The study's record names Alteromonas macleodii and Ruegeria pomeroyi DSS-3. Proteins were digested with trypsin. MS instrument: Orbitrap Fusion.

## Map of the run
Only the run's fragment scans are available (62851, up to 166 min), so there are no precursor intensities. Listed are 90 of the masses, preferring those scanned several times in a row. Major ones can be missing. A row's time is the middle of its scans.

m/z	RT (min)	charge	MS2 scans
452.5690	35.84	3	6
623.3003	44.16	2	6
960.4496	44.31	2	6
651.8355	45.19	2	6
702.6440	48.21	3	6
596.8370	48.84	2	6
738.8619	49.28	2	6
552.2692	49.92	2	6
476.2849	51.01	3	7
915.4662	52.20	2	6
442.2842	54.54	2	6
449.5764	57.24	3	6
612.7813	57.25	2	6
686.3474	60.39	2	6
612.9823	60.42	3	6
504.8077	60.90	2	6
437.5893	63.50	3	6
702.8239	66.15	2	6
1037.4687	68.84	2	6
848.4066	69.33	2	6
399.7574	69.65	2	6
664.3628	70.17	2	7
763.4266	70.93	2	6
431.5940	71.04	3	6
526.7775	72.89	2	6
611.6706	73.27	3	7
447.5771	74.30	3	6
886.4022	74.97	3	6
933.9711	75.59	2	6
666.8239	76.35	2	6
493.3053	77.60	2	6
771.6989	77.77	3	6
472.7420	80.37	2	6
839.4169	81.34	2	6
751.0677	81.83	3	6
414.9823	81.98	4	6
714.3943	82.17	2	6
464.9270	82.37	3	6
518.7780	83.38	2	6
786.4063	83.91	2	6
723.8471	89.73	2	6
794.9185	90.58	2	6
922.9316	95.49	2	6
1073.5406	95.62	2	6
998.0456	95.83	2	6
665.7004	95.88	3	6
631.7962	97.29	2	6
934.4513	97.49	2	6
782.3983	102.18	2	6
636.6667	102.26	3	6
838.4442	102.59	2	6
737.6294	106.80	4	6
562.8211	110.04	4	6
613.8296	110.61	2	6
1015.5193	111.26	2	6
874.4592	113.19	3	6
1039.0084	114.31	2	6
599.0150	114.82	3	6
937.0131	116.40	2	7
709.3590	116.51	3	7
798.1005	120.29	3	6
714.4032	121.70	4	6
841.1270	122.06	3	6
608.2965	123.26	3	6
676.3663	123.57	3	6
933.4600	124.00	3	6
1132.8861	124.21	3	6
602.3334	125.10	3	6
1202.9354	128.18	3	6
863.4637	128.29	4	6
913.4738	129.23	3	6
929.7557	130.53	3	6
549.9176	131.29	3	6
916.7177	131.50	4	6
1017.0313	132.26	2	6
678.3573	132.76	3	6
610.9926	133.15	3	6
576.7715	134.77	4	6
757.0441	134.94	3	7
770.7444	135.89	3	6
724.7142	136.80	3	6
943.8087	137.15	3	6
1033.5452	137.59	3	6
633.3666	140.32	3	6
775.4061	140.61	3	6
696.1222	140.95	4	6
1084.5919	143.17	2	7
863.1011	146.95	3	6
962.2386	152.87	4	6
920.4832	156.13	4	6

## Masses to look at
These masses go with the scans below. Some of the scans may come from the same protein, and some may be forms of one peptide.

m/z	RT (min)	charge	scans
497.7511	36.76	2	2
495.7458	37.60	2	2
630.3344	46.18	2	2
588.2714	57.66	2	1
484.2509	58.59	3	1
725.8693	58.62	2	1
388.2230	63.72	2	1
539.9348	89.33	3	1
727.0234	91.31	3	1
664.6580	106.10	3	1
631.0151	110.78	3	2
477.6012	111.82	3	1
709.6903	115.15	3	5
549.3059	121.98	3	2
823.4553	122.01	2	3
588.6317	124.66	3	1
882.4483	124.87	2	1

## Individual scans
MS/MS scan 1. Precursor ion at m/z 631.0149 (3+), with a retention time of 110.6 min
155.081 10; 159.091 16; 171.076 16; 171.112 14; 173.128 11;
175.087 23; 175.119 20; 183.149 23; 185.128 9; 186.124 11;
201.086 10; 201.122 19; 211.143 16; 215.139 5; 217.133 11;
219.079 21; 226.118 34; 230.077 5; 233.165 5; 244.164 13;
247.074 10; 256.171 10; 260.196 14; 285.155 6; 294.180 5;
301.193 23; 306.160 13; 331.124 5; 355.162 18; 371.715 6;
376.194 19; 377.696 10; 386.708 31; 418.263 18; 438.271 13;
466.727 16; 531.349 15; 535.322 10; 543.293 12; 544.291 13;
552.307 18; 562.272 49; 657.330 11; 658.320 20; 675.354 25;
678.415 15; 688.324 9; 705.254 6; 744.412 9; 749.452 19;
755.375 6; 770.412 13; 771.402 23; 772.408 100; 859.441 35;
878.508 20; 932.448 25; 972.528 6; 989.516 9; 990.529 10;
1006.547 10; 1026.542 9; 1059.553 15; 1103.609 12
Fragment annotation:
260.196  y(2)
418.263  y(4)
531.349  y(5)
678.415  y(6)
749.452  y(7)
878.508  y(8)
1006.547  y(9)
1103.609  y(10)
552.307  y(10)(2+)
675.354  b(6)
201.122  y(4)-NH3(2+)
989.516  y(9)-NH3
543.293  b(5)-NH3
657.330  b(6)-H2O
658.320  b(6)-NH3
770.412  b(7)-H2O
771.402  b(7)-NH3
355.162  PQE internal
990.529  y(9)-NH3 isotope
Best match: QFGKVDIPQEAFISALK
Estimated confidence: secure, 99%
Source protein: Elongation factor 4 (lepA, Q5LUS0)

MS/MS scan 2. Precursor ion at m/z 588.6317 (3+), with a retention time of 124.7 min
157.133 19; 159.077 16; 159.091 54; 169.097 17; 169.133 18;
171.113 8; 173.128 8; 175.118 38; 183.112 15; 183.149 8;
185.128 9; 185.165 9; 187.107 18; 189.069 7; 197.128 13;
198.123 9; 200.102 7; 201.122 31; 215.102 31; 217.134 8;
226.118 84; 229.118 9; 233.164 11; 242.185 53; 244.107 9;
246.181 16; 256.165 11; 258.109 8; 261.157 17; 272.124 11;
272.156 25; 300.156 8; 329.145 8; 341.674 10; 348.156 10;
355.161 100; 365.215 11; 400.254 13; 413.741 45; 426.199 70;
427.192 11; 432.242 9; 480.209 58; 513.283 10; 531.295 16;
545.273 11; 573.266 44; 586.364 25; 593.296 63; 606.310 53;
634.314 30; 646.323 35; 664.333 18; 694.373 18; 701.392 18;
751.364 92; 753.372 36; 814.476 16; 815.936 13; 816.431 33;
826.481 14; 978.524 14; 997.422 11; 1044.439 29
Fragment annotation:
480.209  y(4)
593.296  y(5)
664.333  y(6)
751.364  y(7)
606.310  y(11)(2+)
215.102  b(2)
753.372  b(7)
646.323  y(6)-H2O
187.107  a(2)
329.145  QEA internal
348.156  EAF internal
355.161  PQE internal
400.254  SALK internal
426.199  PQEA internal
573.266  PQEAF internal
Best match: VDIPQEAFISALKMDS
Estimated confidence: probable, 90%
Source protein: Elongation factor 4 (lepA, Q5LUS0)

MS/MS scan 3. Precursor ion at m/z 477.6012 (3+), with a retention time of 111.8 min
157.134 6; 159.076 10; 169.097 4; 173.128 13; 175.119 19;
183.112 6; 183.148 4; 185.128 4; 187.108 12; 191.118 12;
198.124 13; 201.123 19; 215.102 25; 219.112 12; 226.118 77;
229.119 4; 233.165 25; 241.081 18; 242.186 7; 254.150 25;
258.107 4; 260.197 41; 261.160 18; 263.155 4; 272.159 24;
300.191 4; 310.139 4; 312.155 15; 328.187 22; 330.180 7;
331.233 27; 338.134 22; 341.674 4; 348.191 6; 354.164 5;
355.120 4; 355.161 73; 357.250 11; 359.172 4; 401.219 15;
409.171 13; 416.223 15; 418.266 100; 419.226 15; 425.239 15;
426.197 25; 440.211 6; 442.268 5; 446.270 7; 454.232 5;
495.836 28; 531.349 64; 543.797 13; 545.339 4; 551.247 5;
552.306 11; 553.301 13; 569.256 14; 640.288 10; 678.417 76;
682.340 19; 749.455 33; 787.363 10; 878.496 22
Relative to scan 2, the neutral mass is about 333.09 Da lighter. Recurring here: that scan's b(2). Shifted by that mass: that scan's y(5) to 260.197 (y(2) here), y(6) to 331.233 (y(3) here), y(7) to 418.266 (y(4) here).
Fragment annotation:
260.197  y(2)
331.233  y(3)
418.266  y(4)
531.349  y(5)
678.417  y(6)
749.455  y(7)
878.496  y(8)
552.306  y(10)(2+)
215.102  b(2)
328.187  b(3)
425.239  b(4)
553.301  b(5)
682.340  b(6)
242.186  y(2)-H2O
201.123  y(4)-NH3(2+)
543.797  y(10)-NH3(2+)
187.108  a(2)
300.191  a(3)
157.134  AL-CO internal
159.076  SA internal
185.128  AL internal
191.118  AF-CO internal
198.124  PQ-CO internal
219.112  AF internal
226.118  PQ internal
229.119  DI internal
233.165  FI-CO internal
254.150  ISA-H2O internal
258.107  QE internal
261.160  FI internal
272.159  ISA internal
330.180  FIS-H2O internal
348.191  FIS internal
355.161  PQE internal
419.226  AFIS internal
426.197  PQEA internal
454.232  DIPQ internal
Best match: VDIPQEAFISALK
Estimated confidence: secure, 99%
Source protein: Elongation factor 4 (lepA, Q5LUS0)

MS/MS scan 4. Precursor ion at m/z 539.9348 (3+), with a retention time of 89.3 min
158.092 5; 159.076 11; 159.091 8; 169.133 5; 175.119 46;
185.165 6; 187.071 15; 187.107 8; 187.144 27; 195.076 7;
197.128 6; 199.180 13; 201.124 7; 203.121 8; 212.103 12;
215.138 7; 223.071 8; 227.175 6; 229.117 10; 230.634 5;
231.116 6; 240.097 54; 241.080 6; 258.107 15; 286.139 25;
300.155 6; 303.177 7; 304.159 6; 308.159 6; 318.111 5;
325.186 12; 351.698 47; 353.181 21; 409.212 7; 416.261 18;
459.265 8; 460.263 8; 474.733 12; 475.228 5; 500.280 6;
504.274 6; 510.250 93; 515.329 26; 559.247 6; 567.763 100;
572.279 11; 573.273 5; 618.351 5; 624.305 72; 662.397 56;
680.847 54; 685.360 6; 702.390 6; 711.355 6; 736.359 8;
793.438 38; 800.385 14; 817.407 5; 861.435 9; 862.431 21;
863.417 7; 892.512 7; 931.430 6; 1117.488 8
Fragment annotation:
175.119  y(1)
304.159  y(2)
460.263  y(3)
230.634  y(3)(2+)
702.390  y(5)
351.698  y(5)(2+)
817.407  y(6)
409.212  y(6)(2+)
474.733  y(7)(2+)
510.250  y(8)(2+)
567.763  y(9)(2+)
624.305  y(10)(2+)
680.847  y(11)(2+)
258.107  b(2)
158.092  y(1)-NH3
572.279  y(4)-NH3
685.360  y(5)-NH3
800.385  y(6)-NH3
931.430  y(7)-NH3
1117.488  y(9)-NH3
559.247  y(9)-NH3(2+)
736.359  y(12)-NH3(2+)
240.097  b(2)-H2O
241.080  b(2)-NH3
353.181  b(3)-H2O
199.180  LL-CO internal
201.124  LD-CO internal
227.175  LL internal
229.117  LD internal
300.155  LDA internal
318.111  DAM internal
Best match: EQLLDAMDIERER
Estimated confidence: secure, 99%
Source protein: Elongation factor 4 (lepA, Q5LUS0)
Likely interfering peptide: ADVMFVIQR (2+, m/z 539.79): b(2) 187.071, b(3) 286.139, y(2) 303.177, y(3) 416.261, y(4) 515.329, y(5) 662.397, y(6) 793.438, y(7) 892.512

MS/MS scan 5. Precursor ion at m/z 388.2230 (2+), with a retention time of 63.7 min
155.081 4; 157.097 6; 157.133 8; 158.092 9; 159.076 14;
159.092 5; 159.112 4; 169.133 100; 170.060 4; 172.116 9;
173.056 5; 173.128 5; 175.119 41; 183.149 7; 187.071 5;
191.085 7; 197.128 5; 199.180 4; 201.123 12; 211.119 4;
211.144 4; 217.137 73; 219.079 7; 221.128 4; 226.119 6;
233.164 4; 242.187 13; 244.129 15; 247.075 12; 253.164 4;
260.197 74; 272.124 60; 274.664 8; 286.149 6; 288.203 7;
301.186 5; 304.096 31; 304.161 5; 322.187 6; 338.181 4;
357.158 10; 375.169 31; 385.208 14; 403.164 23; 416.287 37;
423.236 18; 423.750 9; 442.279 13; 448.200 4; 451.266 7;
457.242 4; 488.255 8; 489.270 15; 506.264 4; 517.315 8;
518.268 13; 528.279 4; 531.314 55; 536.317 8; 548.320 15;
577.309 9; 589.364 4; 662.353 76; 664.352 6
Fragment annotation:
260.197  y(2)
416.287  y(4)
531.314  y(5)
662.353  y(6)
242.187  y(2)-H2O
217.137  a(2)
272.124  DGV internal
304.096  MDG internal
385.208  DGVL internal
403.164  MDGV internal
Best match: IMDGVLK
Estimated confidence: probable, 95%
Source protein: Elongation factor 4 (lepA, Q5LUS0)

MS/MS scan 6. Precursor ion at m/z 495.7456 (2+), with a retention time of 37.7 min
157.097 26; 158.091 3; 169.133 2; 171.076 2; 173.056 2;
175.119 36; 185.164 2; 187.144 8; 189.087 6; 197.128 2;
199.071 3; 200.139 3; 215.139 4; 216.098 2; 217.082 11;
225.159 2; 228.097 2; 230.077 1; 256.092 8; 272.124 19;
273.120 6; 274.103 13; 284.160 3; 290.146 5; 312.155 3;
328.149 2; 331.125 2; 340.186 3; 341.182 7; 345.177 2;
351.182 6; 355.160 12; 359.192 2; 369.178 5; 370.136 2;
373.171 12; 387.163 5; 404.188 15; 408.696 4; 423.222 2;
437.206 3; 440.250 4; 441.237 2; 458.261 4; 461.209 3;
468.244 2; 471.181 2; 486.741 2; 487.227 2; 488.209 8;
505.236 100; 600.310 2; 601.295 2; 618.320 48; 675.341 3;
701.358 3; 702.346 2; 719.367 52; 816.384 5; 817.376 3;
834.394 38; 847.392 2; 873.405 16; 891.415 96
Fragment annotation:
175.119  y(1)
290.146  y(2)
404.188  y(3)
505.236  y(4)
618.320  y(5)
719.367  y(6)
834.394  y(7)
891.415  y(8)
157.097  b(2)
272.124  b(3)
373.171  b(4)
158.091  y(1)-NH3
273.120  y(2)-NH3
387.163  y(3)-NH3
488.209  y(4)-NH3
600.310  y(5)-H2O
601.295  y(5)-NH3
702.346  y(6)-NH3
351.182  y(6)-H2O(2+)
408.696  y(7)-H2O(2+)
873.405  y(8)-H2O
437.206  y(8)-H2O(2+)
355.160  b(4)-H2O
468.244  b(5)-H2O
345.177  a(4)
486.741  precursor-H2O(2+)
487.227  precursor-NH3(2+)
173.056  GD internal
187.144  TI-CO internal
189.087  DT-CO internal
197.128  TI-H2O internal
199.071  DT-H2O internal
215.139  TI internal
216.098  TN internal
217.082  DT internal
230.077  ND internal
256.092  GDT-H2O internal
274.103  GDT internal
331.125  TND internal
Best match: VGDTITNDR
Estimated confidence: secure, 99%
Source protein: Elongation factor 4 (lepA, Q5LUS0)

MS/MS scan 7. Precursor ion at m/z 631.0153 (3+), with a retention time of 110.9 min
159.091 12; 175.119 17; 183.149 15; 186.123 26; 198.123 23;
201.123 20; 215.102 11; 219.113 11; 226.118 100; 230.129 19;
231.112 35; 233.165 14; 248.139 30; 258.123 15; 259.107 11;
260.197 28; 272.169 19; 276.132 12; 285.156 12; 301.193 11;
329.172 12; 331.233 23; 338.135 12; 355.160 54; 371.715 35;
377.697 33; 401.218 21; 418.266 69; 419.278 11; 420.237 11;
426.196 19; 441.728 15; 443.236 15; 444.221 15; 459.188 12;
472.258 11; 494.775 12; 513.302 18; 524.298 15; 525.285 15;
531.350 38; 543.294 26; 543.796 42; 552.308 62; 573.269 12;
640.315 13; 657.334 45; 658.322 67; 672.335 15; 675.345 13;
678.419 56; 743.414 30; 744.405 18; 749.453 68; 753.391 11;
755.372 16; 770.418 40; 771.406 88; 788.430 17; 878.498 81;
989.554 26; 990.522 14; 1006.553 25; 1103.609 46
The same precursor as scan 1 and at about the same time. Recurring here: scan 1's y(4), y(5), y(6), y(7), y(8), y(9), y(10) and y(10)(2+).
Fragment annotation:
260.197  y(2)
331.233  y(3)
418.266  y(4)
531.350  y(5)
678.419  y(6)
749.453  y(7)
878.498  y(8)
1006.553  y(9)
1103.609  y(10)
552.308  y(10)(2+)
276.132  b(2)
675.345  b(6)
788.430  b(7)
201.123  y(4)-NH3(2+)
494.775  y(9)-H2O(2+)
543.796  y(10)-NH3(2+)
258.123  b(2)-H2O
259.107  b(2)-NH3
443.236  b(4)-H2O
444.221  b(4)-NH3
543.294  b(5)-NH3
657.334  b(6)-H2O
658.322  b(6)-NH3
329.172  b(6)-H2O(2+)
770.418  b(7)-H2O
771.406  b(7)-NH3
672.335  b(12)-NH3(2+)
248.139  a(2)
186.123  GK internal
198.123  PQ-CO internal
215.102  VD internal
219.113  AF internal
226.118  PQ internal
355.160  PQE internal
426.196  PQEA internal
573.269  PQEAF internal
Best match: QFGKVDIPQEAFISALK
Estimated confidence: secure, 99%
Source protein: Elongation factor 4 (lepA, Q5LUS0)

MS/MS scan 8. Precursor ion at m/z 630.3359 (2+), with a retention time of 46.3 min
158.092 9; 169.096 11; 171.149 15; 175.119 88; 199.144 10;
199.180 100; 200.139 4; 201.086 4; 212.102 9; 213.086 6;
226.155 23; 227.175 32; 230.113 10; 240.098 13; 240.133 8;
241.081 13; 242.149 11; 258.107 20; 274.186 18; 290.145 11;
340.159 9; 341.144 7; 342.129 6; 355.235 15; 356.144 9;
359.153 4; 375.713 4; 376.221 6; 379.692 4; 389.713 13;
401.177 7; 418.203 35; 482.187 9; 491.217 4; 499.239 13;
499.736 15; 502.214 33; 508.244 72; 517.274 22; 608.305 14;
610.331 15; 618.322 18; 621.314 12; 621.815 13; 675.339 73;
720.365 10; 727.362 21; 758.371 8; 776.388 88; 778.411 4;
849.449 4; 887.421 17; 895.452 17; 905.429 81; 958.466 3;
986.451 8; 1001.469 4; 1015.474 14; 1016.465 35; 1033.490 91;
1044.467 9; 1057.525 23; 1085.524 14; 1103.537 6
Fragment annotation:
175.119  y(1)
290.145  y(2)
418.203  y(3)
517.274  y(4)
618.322  y(5)
675.339  y(6)
776.388  y(7)
905.429  y(8)
1033.490  y(9)
227.175  b(2)
355.235  b(3)
158.092  y(1)-NH3
401.177  y(3)-NH3
758.371  y(7)-H2O
379.692  y(7)-H2O(2+)
887.421  y(8)-H2O
1015.474  y(9)-H2O
1016.465  y(9)-NH3
508.244  y(9)-H2O(2+)
199.180  a(2)
621.815  precursor-NH3(2+)
230.113  QE-CO internal
240.098  QE-H2O internal
242.149  IQ internal
258.107  QE internal
341.144  QET-H2O internal
359.153  QET internal
Best match: LIQETGTVQDR
Estimated confidence: probable, 90%
Source protein: Elongation factor 4 (lepA, Q5LUS0)

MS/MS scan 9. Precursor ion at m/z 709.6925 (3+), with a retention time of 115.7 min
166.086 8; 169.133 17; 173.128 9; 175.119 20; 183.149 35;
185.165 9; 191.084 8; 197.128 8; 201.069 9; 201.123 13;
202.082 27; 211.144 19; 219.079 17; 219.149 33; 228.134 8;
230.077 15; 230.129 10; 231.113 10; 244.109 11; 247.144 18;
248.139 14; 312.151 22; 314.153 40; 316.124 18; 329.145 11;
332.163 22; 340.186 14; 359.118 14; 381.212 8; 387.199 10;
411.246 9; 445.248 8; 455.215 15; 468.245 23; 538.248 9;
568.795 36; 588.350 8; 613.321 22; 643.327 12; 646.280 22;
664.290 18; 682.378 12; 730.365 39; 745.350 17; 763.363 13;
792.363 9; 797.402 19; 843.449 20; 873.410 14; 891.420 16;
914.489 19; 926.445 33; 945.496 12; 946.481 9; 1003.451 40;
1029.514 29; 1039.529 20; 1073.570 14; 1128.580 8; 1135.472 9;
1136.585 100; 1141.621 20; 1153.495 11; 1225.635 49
Fragment annotation:
175.119  y(1)
411.246  y(3)
643.327  y(5)
730.365  y(6)
843.449  y(7)
914.489  y(8)
1029.514  y(9)
1128.580  y(10)
1225.635  y(11)
613.321  y(11)(2+)
219.079  b(2)
332.163  b(3)
445.248  b(4)
946.481  y(17)-NH3(2+)
201.069  b(2)-H2O
314.153  b(3)-H2O
191.084  a(2)
329.145  VND internal
359.118  NDE internal
Best match: MSILVNDEPVDALSTMVHR
Estimated confidence: secure, 99%
Source protein: Elongation factor 4 (lepA, Q5LUS0)
Likely interfering peptide: VFTGSDGVQVPLEDTISSFK (3+, m/z 709.36): b(2) 247.144, y(3) 381.212, y(4) 468.245, b(7) 664.290, y(6) 682.378, b(8) 763.363, y(7) 797.402, b(9) 891.420, y(8) 926.445, y(9) 1039.529, y(10) 1136.585

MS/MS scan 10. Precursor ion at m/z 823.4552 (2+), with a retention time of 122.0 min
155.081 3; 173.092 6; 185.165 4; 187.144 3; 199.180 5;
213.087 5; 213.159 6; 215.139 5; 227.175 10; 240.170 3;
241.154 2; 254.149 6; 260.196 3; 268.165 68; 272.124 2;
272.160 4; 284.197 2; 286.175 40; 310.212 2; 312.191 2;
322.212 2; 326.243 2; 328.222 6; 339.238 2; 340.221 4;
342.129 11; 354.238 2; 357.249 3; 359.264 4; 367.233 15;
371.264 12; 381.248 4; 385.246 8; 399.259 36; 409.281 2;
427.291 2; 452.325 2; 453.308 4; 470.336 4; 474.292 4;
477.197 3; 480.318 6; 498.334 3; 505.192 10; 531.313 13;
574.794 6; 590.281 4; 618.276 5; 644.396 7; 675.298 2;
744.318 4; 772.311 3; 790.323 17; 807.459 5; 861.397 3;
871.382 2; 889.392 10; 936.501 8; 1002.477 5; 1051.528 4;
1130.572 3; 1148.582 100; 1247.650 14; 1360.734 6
Fragment annotation:
260.196  y(2)
359.264  y(3)
474.292  y(4)
531.313  y(5)
644.396  y(6)
807.459  y(7)
936.501  y(8)
1051.528  y(9)
1148.582  y(10)
574.794  y(10)(2+)
1247.650  y(11)
1360.734  y(12)
173.092  b(2)
286.175  b(3)
399.259  b(4)
1130.572  y(10)-H2O
155.081  b(2)-H2O
268.165  b(3)-H2O
381.248  b(4)-H2O
480.318  b(5)-H2O
371.264  a(4)
185.165  LV-CO internal
187.144  TI-CO internal
199.180  IL-CO internal
213.087  PD internal
213.159  LV internal
215.139  TI internal
227.175  IL internal
272.124  GDV internal
310.212  LVP internal
326.243  ILV internal
328.222  TIL internal
342.129  PDE internal
427.291  TILV internal
505.192  PDEY internal
618.276  PDEYL internal
675.298  PDEYLG internal
Best match: ATILVPDEYLGDVLK
Estimated confidence: secure, 99%
Source protein: Elongation factor 4 (lepA, Q5LUS0)

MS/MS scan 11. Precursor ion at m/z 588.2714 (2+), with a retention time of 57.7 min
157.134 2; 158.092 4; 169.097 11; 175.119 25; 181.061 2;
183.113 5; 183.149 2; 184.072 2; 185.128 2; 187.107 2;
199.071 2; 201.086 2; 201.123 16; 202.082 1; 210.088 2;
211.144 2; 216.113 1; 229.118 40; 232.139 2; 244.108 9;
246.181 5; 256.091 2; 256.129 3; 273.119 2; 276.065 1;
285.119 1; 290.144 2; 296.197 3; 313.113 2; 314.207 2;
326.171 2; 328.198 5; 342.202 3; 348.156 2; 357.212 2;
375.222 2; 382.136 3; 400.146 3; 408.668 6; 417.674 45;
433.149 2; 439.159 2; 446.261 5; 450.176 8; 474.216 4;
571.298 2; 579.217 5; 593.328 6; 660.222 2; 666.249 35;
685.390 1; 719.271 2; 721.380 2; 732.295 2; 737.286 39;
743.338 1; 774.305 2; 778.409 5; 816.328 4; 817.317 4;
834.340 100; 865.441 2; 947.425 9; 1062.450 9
Fragment annotation:
175.119  y(1)
290.144  y(2)
450.176  y(3)
579.217  y(4)
666.249  y(5)
737.286  y(6)
834.340  y(7)
417.674  y(7)(2+)
947.425  y(8)
474.216  y(8)(2+)
1062.450  y(9)
229.118  b(2)
342.202  b(3)
158.092  y(1)-NH3
273.119  y(2)-NH3
433.149  y(3)-NH3
719.271  y(6)-H2O
816.328  y(7)-H2O
817.317  y(7)-NH3
408.668  y(7)-H2O(2+)
201.123  a(2)
314.207  a(3)
169.097  PA internal
183.149  LP-CO internal
211.144  LP internal
256.129  PAS internal
276.065  C[Carbamidomethyl]D internal
326.171  DLP internal
Best match: IDLPASEC[Carbamidomethyl]DR
Estimated confidence: secure, 99%
Source protein: Elongation factor 4 (lepA, Q5LUS0)

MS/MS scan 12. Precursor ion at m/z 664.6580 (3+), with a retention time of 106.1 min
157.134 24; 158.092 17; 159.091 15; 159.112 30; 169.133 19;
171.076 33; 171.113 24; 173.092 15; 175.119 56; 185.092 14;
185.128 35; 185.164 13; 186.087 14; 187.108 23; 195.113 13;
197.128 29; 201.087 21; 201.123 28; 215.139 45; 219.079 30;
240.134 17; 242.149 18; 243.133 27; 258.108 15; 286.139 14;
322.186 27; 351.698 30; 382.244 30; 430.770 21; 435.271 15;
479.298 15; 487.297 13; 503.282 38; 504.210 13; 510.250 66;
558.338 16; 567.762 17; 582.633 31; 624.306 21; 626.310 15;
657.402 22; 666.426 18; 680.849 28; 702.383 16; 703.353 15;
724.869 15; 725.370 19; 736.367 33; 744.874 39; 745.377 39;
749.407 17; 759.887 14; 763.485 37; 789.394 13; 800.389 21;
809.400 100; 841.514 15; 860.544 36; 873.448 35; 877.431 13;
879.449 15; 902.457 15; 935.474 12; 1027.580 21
Against scan 4, this peptide measures about 374.17 Da heavier. Recurring here: scan 4's y(1), y(5), y(5)(2+), y(8)(2+), y(9)(2+), y(10)(2+) and y(11)(2+).
Fragment annotation:
175.119  y(1)
702.383  y(5)
351.698  y(5)(2+)
510.250  y(8)(2+)
567.762  y(9)(2+)
624.306  y(10)(2+)
680.849  y(11)(2+)
744.874  y(12)(2+)
809.400  y(13)(2+)
873.448  y(14)(2+)
582.633  y(14)(3+)
626.310  y(15)(3+)
504.210  b(4)
158.092  y(1)-NH3
800.389  y(6)-NH3
736.367  y(12)-NH3(2+)
219.079  a(2)
745.377  y(12)(2+) isotope
Best match: DMKEQLLDAMDIERER
Estimated confidence: secure, 99%
Source protein: Elongation factor 4 (lepA, Q5LUS0)
Likely interfering peptide: ALHLWQADTPPPPLPLAR (3+, m/z 665.04): b(2) 185.128, b(3) 322.186, b(4) 435.271, y(6) 666.426, b(6) 749.407, y(7) 763.485, b(8) 935.474

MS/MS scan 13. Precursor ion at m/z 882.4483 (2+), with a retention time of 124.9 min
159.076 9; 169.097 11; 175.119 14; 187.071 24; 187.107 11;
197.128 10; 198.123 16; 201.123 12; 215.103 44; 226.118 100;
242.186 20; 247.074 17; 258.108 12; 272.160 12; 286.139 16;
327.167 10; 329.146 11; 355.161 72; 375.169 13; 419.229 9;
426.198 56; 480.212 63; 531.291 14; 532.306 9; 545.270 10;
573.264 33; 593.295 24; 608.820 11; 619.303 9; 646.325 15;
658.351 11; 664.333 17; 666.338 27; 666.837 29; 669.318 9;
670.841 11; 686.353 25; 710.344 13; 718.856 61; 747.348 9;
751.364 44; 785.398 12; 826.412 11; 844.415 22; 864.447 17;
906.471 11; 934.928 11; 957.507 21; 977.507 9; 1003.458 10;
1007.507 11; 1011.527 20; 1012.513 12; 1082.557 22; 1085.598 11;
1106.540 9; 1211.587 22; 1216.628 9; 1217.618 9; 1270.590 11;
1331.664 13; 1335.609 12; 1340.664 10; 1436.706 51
The same neutral mass as scan 2, in a different charge state and at about the same time. Shared peaks include scan 2's b(2), y(4), y(5), y(6) and y(7).
Fragment annotation:
480.212  y(4)
593.295  y(5)
664.333  y(6)
751.364  y(7)
864.447  y(8)
1082.557  y(10)
1211.587  y(11)
1436.706  y(13)
718.856  y(13)(2+)
215.103  b(2)
646.325  y(6)-H2O
710.344  y(13)-NH3(2+)
187.107  a(2)
272.160  ISA internal
329.146  QEA internal
355.161  PQE internal
375.169  KMD internal
419.229  AFIS internal
426.198  PQEA internal
573.264  PQEAF internal
686.353  PQEAFI internal
Best match: VDIPQEAFISALKMDS
Estimated confidence: secure, 99%
Source protein: Elongation factor 4 (lepA, Q5LUS0)

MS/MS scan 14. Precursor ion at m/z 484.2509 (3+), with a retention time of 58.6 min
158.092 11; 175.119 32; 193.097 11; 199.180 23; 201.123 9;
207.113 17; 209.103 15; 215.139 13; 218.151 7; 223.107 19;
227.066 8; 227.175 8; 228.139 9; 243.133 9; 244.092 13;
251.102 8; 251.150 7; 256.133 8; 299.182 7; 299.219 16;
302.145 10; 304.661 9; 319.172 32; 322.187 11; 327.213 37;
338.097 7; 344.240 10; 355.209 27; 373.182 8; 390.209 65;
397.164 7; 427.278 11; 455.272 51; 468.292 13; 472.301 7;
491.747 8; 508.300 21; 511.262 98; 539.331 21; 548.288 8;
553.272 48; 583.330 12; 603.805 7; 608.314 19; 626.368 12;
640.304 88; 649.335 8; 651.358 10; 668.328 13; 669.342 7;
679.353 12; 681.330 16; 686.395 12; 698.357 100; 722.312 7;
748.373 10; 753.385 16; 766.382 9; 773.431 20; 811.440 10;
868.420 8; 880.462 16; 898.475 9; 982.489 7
Fragment annotation:
175.119  y(1)
319.172  y(3)
390.209  y(4)
553.272  y(5)
640.304  y(6)
753.385  y(7)
868.420  y(8)
327.213  b(3)
455.272  b(4)
228.139  b(4)(2+)
583.330  b(5)
698.357  b(6)
811.440  b(7)
898.475  b(8)
158.092  y(1)-NH3
302.145  y(3)-NH3
373.182  y(4)-NH3
681.330  b(6)-NH3
880.462  b(8)-H2O
299.219  a(3)
427.278  a(4)
201.123  LS internal
223.107  SY-CO internal
244.092  QD internal
251.102  SY internal
Best match: RGIQQDLSYAGSR
Estimated confidence: secure, 99%
Source protein: Elongation factor 4 (lepA, Q5LUS0)
Likely interfering peptide: AARPDPASFAIHAK (3+, m/z 484.60): y(2) 218.151, b(3) 299.182, y(3) 355.209, y(4) 468.292, b(5) 511.262, y(5) 539.331, b(6) 608.314, b(7) 679.353, y(6) 686.395, b(8) 766.382, y(7) 773.431

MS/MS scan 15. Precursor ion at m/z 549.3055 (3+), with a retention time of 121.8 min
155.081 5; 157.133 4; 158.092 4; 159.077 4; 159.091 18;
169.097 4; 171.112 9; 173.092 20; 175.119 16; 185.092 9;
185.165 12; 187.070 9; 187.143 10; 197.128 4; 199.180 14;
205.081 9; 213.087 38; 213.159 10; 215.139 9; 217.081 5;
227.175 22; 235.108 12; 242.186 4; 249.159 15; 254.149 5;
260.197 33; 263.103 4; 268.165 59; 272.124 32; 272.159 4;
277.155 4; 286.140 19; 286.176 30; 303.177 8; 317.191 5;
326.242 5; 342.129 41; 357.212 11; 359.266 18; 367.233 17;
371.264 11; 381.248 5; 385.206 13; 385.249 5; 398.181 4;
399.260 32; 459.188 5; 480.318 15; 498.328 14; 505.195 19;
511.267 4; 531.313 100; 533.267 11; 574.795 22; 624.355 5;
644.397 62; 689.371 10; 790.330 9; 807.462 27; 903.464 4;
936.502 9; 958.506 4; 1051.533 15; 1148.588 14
The same neutral mass as scan 10, at another charge and at about the same time. Recurring here: that scan's y(3), y(5), y(6), y(7), y(8), y(9), y(10) and y(10)(2+).
Fragment annotation:
260.197  y(2)
359.266  y(3)
531.313  y(5)
644.397  y(6)
807.462  y(7)
936.502  y(8)
1051.533  y(9)
1148.588  y(10)
574.795  y(10)(2+)
173.092  b(2)
286.176  b(3)
399.260  b(4)
498.328  b(5)
242.186  y(2)-H2O
155.081  b(2)-H2O
268.165  b(3)-H2O
381.248  b(4)-H2O
480.318  b(5)-H2O
371.264  a(4)
171.112  LG internal
185.092  PD-CO internal
185.165  LV-CO internal
187.143  TI-CO internal
197.128  VP internal
199.180  IL-CO internal
213.087  PD internal
213.159  LV internal
215.139  TI internal
227.175  IL internal
249.159  YL-CO internal
272.124  GDV internal
277.155  YL internal
286.140  LGD internal
326.242  ILV internal
342.129  PDE internal
385.206  LGDV internal
505.195  PDEY internal
Best match: ATILVPDEYLGDVLK
Estimated confidence: secure, 99%
Source protein: Elongation factor 4 (lepA, Q5LUS0)

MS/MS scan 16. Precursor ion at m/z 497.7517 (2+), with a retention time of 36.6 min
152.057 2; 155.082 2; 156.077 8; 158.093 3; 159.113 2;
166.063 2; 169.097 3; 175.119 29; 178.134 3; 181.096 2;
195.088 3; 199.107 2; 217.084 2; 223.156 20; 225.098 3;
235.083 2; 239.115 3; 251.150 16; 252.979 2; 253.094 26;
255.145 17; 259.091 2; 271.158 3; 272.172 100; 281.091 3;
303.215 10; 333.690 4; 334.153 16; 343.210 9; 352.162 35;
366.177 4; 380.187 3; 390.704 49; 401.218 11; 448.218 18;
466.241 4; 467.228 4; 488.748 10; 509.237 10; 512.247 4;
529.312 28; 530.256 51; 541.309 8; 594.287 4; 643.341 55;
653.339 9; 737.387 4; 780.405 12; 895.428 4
Fragment annotation:
175.119  y(1)
272.172  y(2)
401.218  y(3)
530.256  y(4)
643.341  y(5)
780.405  y(6)
390.704  y(6)(2+)
895.428  y(7)
448.218  y(7)(2+)
352.162  b(3)
594.287  b(5)
158.093  y(1)-NH3
255.145  y(2)-NH3
512.247  y(4)-H2O
334.153  b(3)-H2O
488.748  precursor-H2O(2+)
223.156  HI-CO internal
225.098  DH-CO internal
251.150  HI internal
253.094  DH internal
259.091  EE internal
366.177  DHI internal
509.237  HIEE internal
Best match: VDHIEEPR
Estimated confidence: secure, 99%
Source protein: Elongation factor 4 (lepA, Q5LUS0)

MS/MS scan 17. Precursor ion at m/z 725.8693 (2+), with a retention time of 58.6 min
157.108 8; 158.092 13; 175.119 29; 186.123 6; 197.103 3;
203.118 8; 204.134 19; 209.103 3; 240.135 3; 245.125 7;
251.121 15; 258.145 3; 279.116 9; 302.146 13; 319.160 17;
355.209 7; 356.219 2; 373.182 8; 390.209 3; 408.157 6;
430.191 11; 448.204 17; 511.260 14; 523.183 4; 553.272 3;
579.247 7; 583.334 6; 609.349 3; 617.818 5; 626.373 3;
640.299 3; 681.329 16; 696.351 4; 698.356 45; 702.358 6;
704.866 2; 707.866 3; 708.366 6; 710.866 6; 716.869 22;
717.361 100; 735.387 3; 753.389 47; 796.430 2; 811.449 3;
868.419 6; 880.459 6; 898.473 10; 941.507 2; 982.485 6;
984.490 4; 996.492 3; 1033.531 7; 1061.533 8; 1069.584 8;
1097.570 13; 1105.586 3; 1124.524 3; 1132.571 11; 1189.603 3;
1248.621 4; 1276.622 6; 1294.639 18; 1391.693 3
Same neutral mass as scan 14, at another charge and at about the same time. The peaks in common include scan 14's b(7), b(8), y(1), y(4), y(5), y(6), y(7) and y(8).
Fragment annotation:
175.119  y(1)
390.209  y(4)
553.272  y(5)
640.299  y(6)
753.389  y(7)
868.419  y(8)
996.492  y(9)
1124.524  y(10)
1294.639  y(12)
583.334  b(5)
698.356  b(6)
811.449  b(7)
898.473  b(8)
1061.533  b(9)
1132.571  b(10)
1189.603  b(11)
1276.622  b(12)
157.108  y(1)-H2O
158.092  y(1)-NH3
245.125  y(2)-NH3
302.146  y(3)-NH3
373.182  y(4)-NH3
735.387  y(7)-H2O
197.103  b(2)-NH3
681.329  b(6)-NH3
880.459  b(8)-H2O
716.869  precursor-H2O(2+)
717.361  precursor-NH3(2+)
Best match: RGIQQDLSYAGSR
Estimated confidence: probable, 90%
Source protein: Elongation factor 4 (lepA, Q5LUS0)

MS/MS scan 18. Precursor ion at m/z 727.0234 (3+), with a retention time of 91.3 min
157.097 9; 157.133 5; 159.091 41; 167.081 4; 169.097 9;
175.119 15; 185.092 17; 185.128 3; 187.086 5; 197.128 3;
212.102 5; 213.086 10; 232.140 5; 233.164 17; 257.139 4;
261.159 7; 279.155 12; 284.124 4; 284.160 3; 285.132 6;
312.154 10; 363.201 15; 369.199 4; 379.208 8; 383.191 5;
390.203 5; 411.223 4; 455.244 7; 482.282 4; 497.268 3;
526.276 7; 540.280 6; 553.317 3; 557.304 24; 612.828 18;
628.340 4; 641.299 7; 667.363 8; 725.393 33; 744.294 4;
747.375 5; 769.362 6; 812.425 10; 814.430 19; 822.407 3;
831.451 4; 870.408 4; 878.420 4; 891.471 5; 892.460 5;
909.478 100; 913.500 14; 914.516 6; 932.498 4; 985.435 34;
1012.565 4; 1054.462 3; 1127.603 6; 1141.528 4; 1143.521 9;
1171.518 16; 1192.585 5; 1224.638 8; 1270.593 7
Fragment annotation:
175.119  y(1)
557.304  y(5)
279.155  y(5)(2+)
628.340  y(6)
725.393  y(7)
363.201  y(7)(2+)
812.425  y(8)
909.478  y(9)
455.244  y(9)(2+)
379.208  b(4)
526.276  b(5)
641.299  b(6)
769.362  b(7)
870.408  b(8)
985.435  b(9)
1171.518  b(10)
1270.593  b(11)
540.280  y(5)-NH3
891.471  y(9)-H2O
892.460  y(9)-NH3
312.154  b(6)-H2O(2+)
1143.521  a(10)
157.097  GV internal
167.081  PS-H2O internal
169.097  PA internal
185.092  PS internal
197.128  VP internal
257.139  HF-CO internal
284.160  VPS internal
285.132  HF internal
383.191  PGVE internal
159.091  imm(W)
Best match: AAVHFDQTDWVPSPAPGVER
Estimated confidence: secure, 99%
Source protein: ChrR-like cupin domain-containing protein (SPO1775, Q5LSJ3)
Likely interfering peptide: ASAPDVVFNALHGR (2+, m/z 727.38): y(2) 232.140, y(3) 369.199, y(4) 482.282, y(5) 553.317, y(6) 667.363, y(7) 814.430, y(8) 913.500, y(9) 1012.565

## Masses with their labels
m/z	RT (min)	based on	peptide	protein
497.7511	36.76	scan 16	VDHIEEPR	lepA
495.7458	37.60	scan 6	VGDTITNDR	lepA
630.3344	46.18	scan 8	LIQETGTVQDR	lepA
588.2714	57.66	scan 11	IDLPASEC[Carbamidomethyl]DR	lepA
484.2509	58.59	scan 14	RGIQQDLSYAGSR	lepA
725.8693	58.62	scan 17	RGIQQDLSYAGSR	lepA
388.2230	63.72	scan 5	IMDGVLK	lepA
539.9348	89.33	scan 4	EQLLDAMDIERER	lepA
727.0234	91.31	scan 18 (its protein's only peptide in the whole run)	AAVHFDQTDWVPSPAPGVER	ChrR-like cupin domain-containing protein (Q5LSJ3) (rests on one peptide)
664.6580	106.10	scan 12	DMKEQLLDAMDIERER	lepA
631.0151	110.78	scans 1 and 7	QFGKVDIPQEAFISALK	lepA
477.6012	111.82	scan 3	VDIPQEAFISALK	lepA
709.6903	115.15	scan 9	MSILVNDEPVDALSTMVHR	lepA
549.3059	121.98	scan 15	ATILVPDEYLGDVLK	lepA
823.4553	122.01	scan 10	ATILVPDEYLGDVLK	lepA
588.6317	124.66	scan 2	VDIPQEAFISALKMDS	lepA
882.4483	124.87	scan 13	VDIPQEAFISALKMDS	lepA

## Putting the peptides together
- Scans 1, 2, 3, 4, 5, 6, 7, 8, 9, 10, 11, 12, 13, 14, 15, 16 and 17: 13 peptides of Elongation factor 4 (lepA, Q5LUS0). These scans cover residues 27-53, 136-145, 215-221, 273-281, 399-406, 409-423, 429-441, 486-504 and 580-599 of its 599 residues.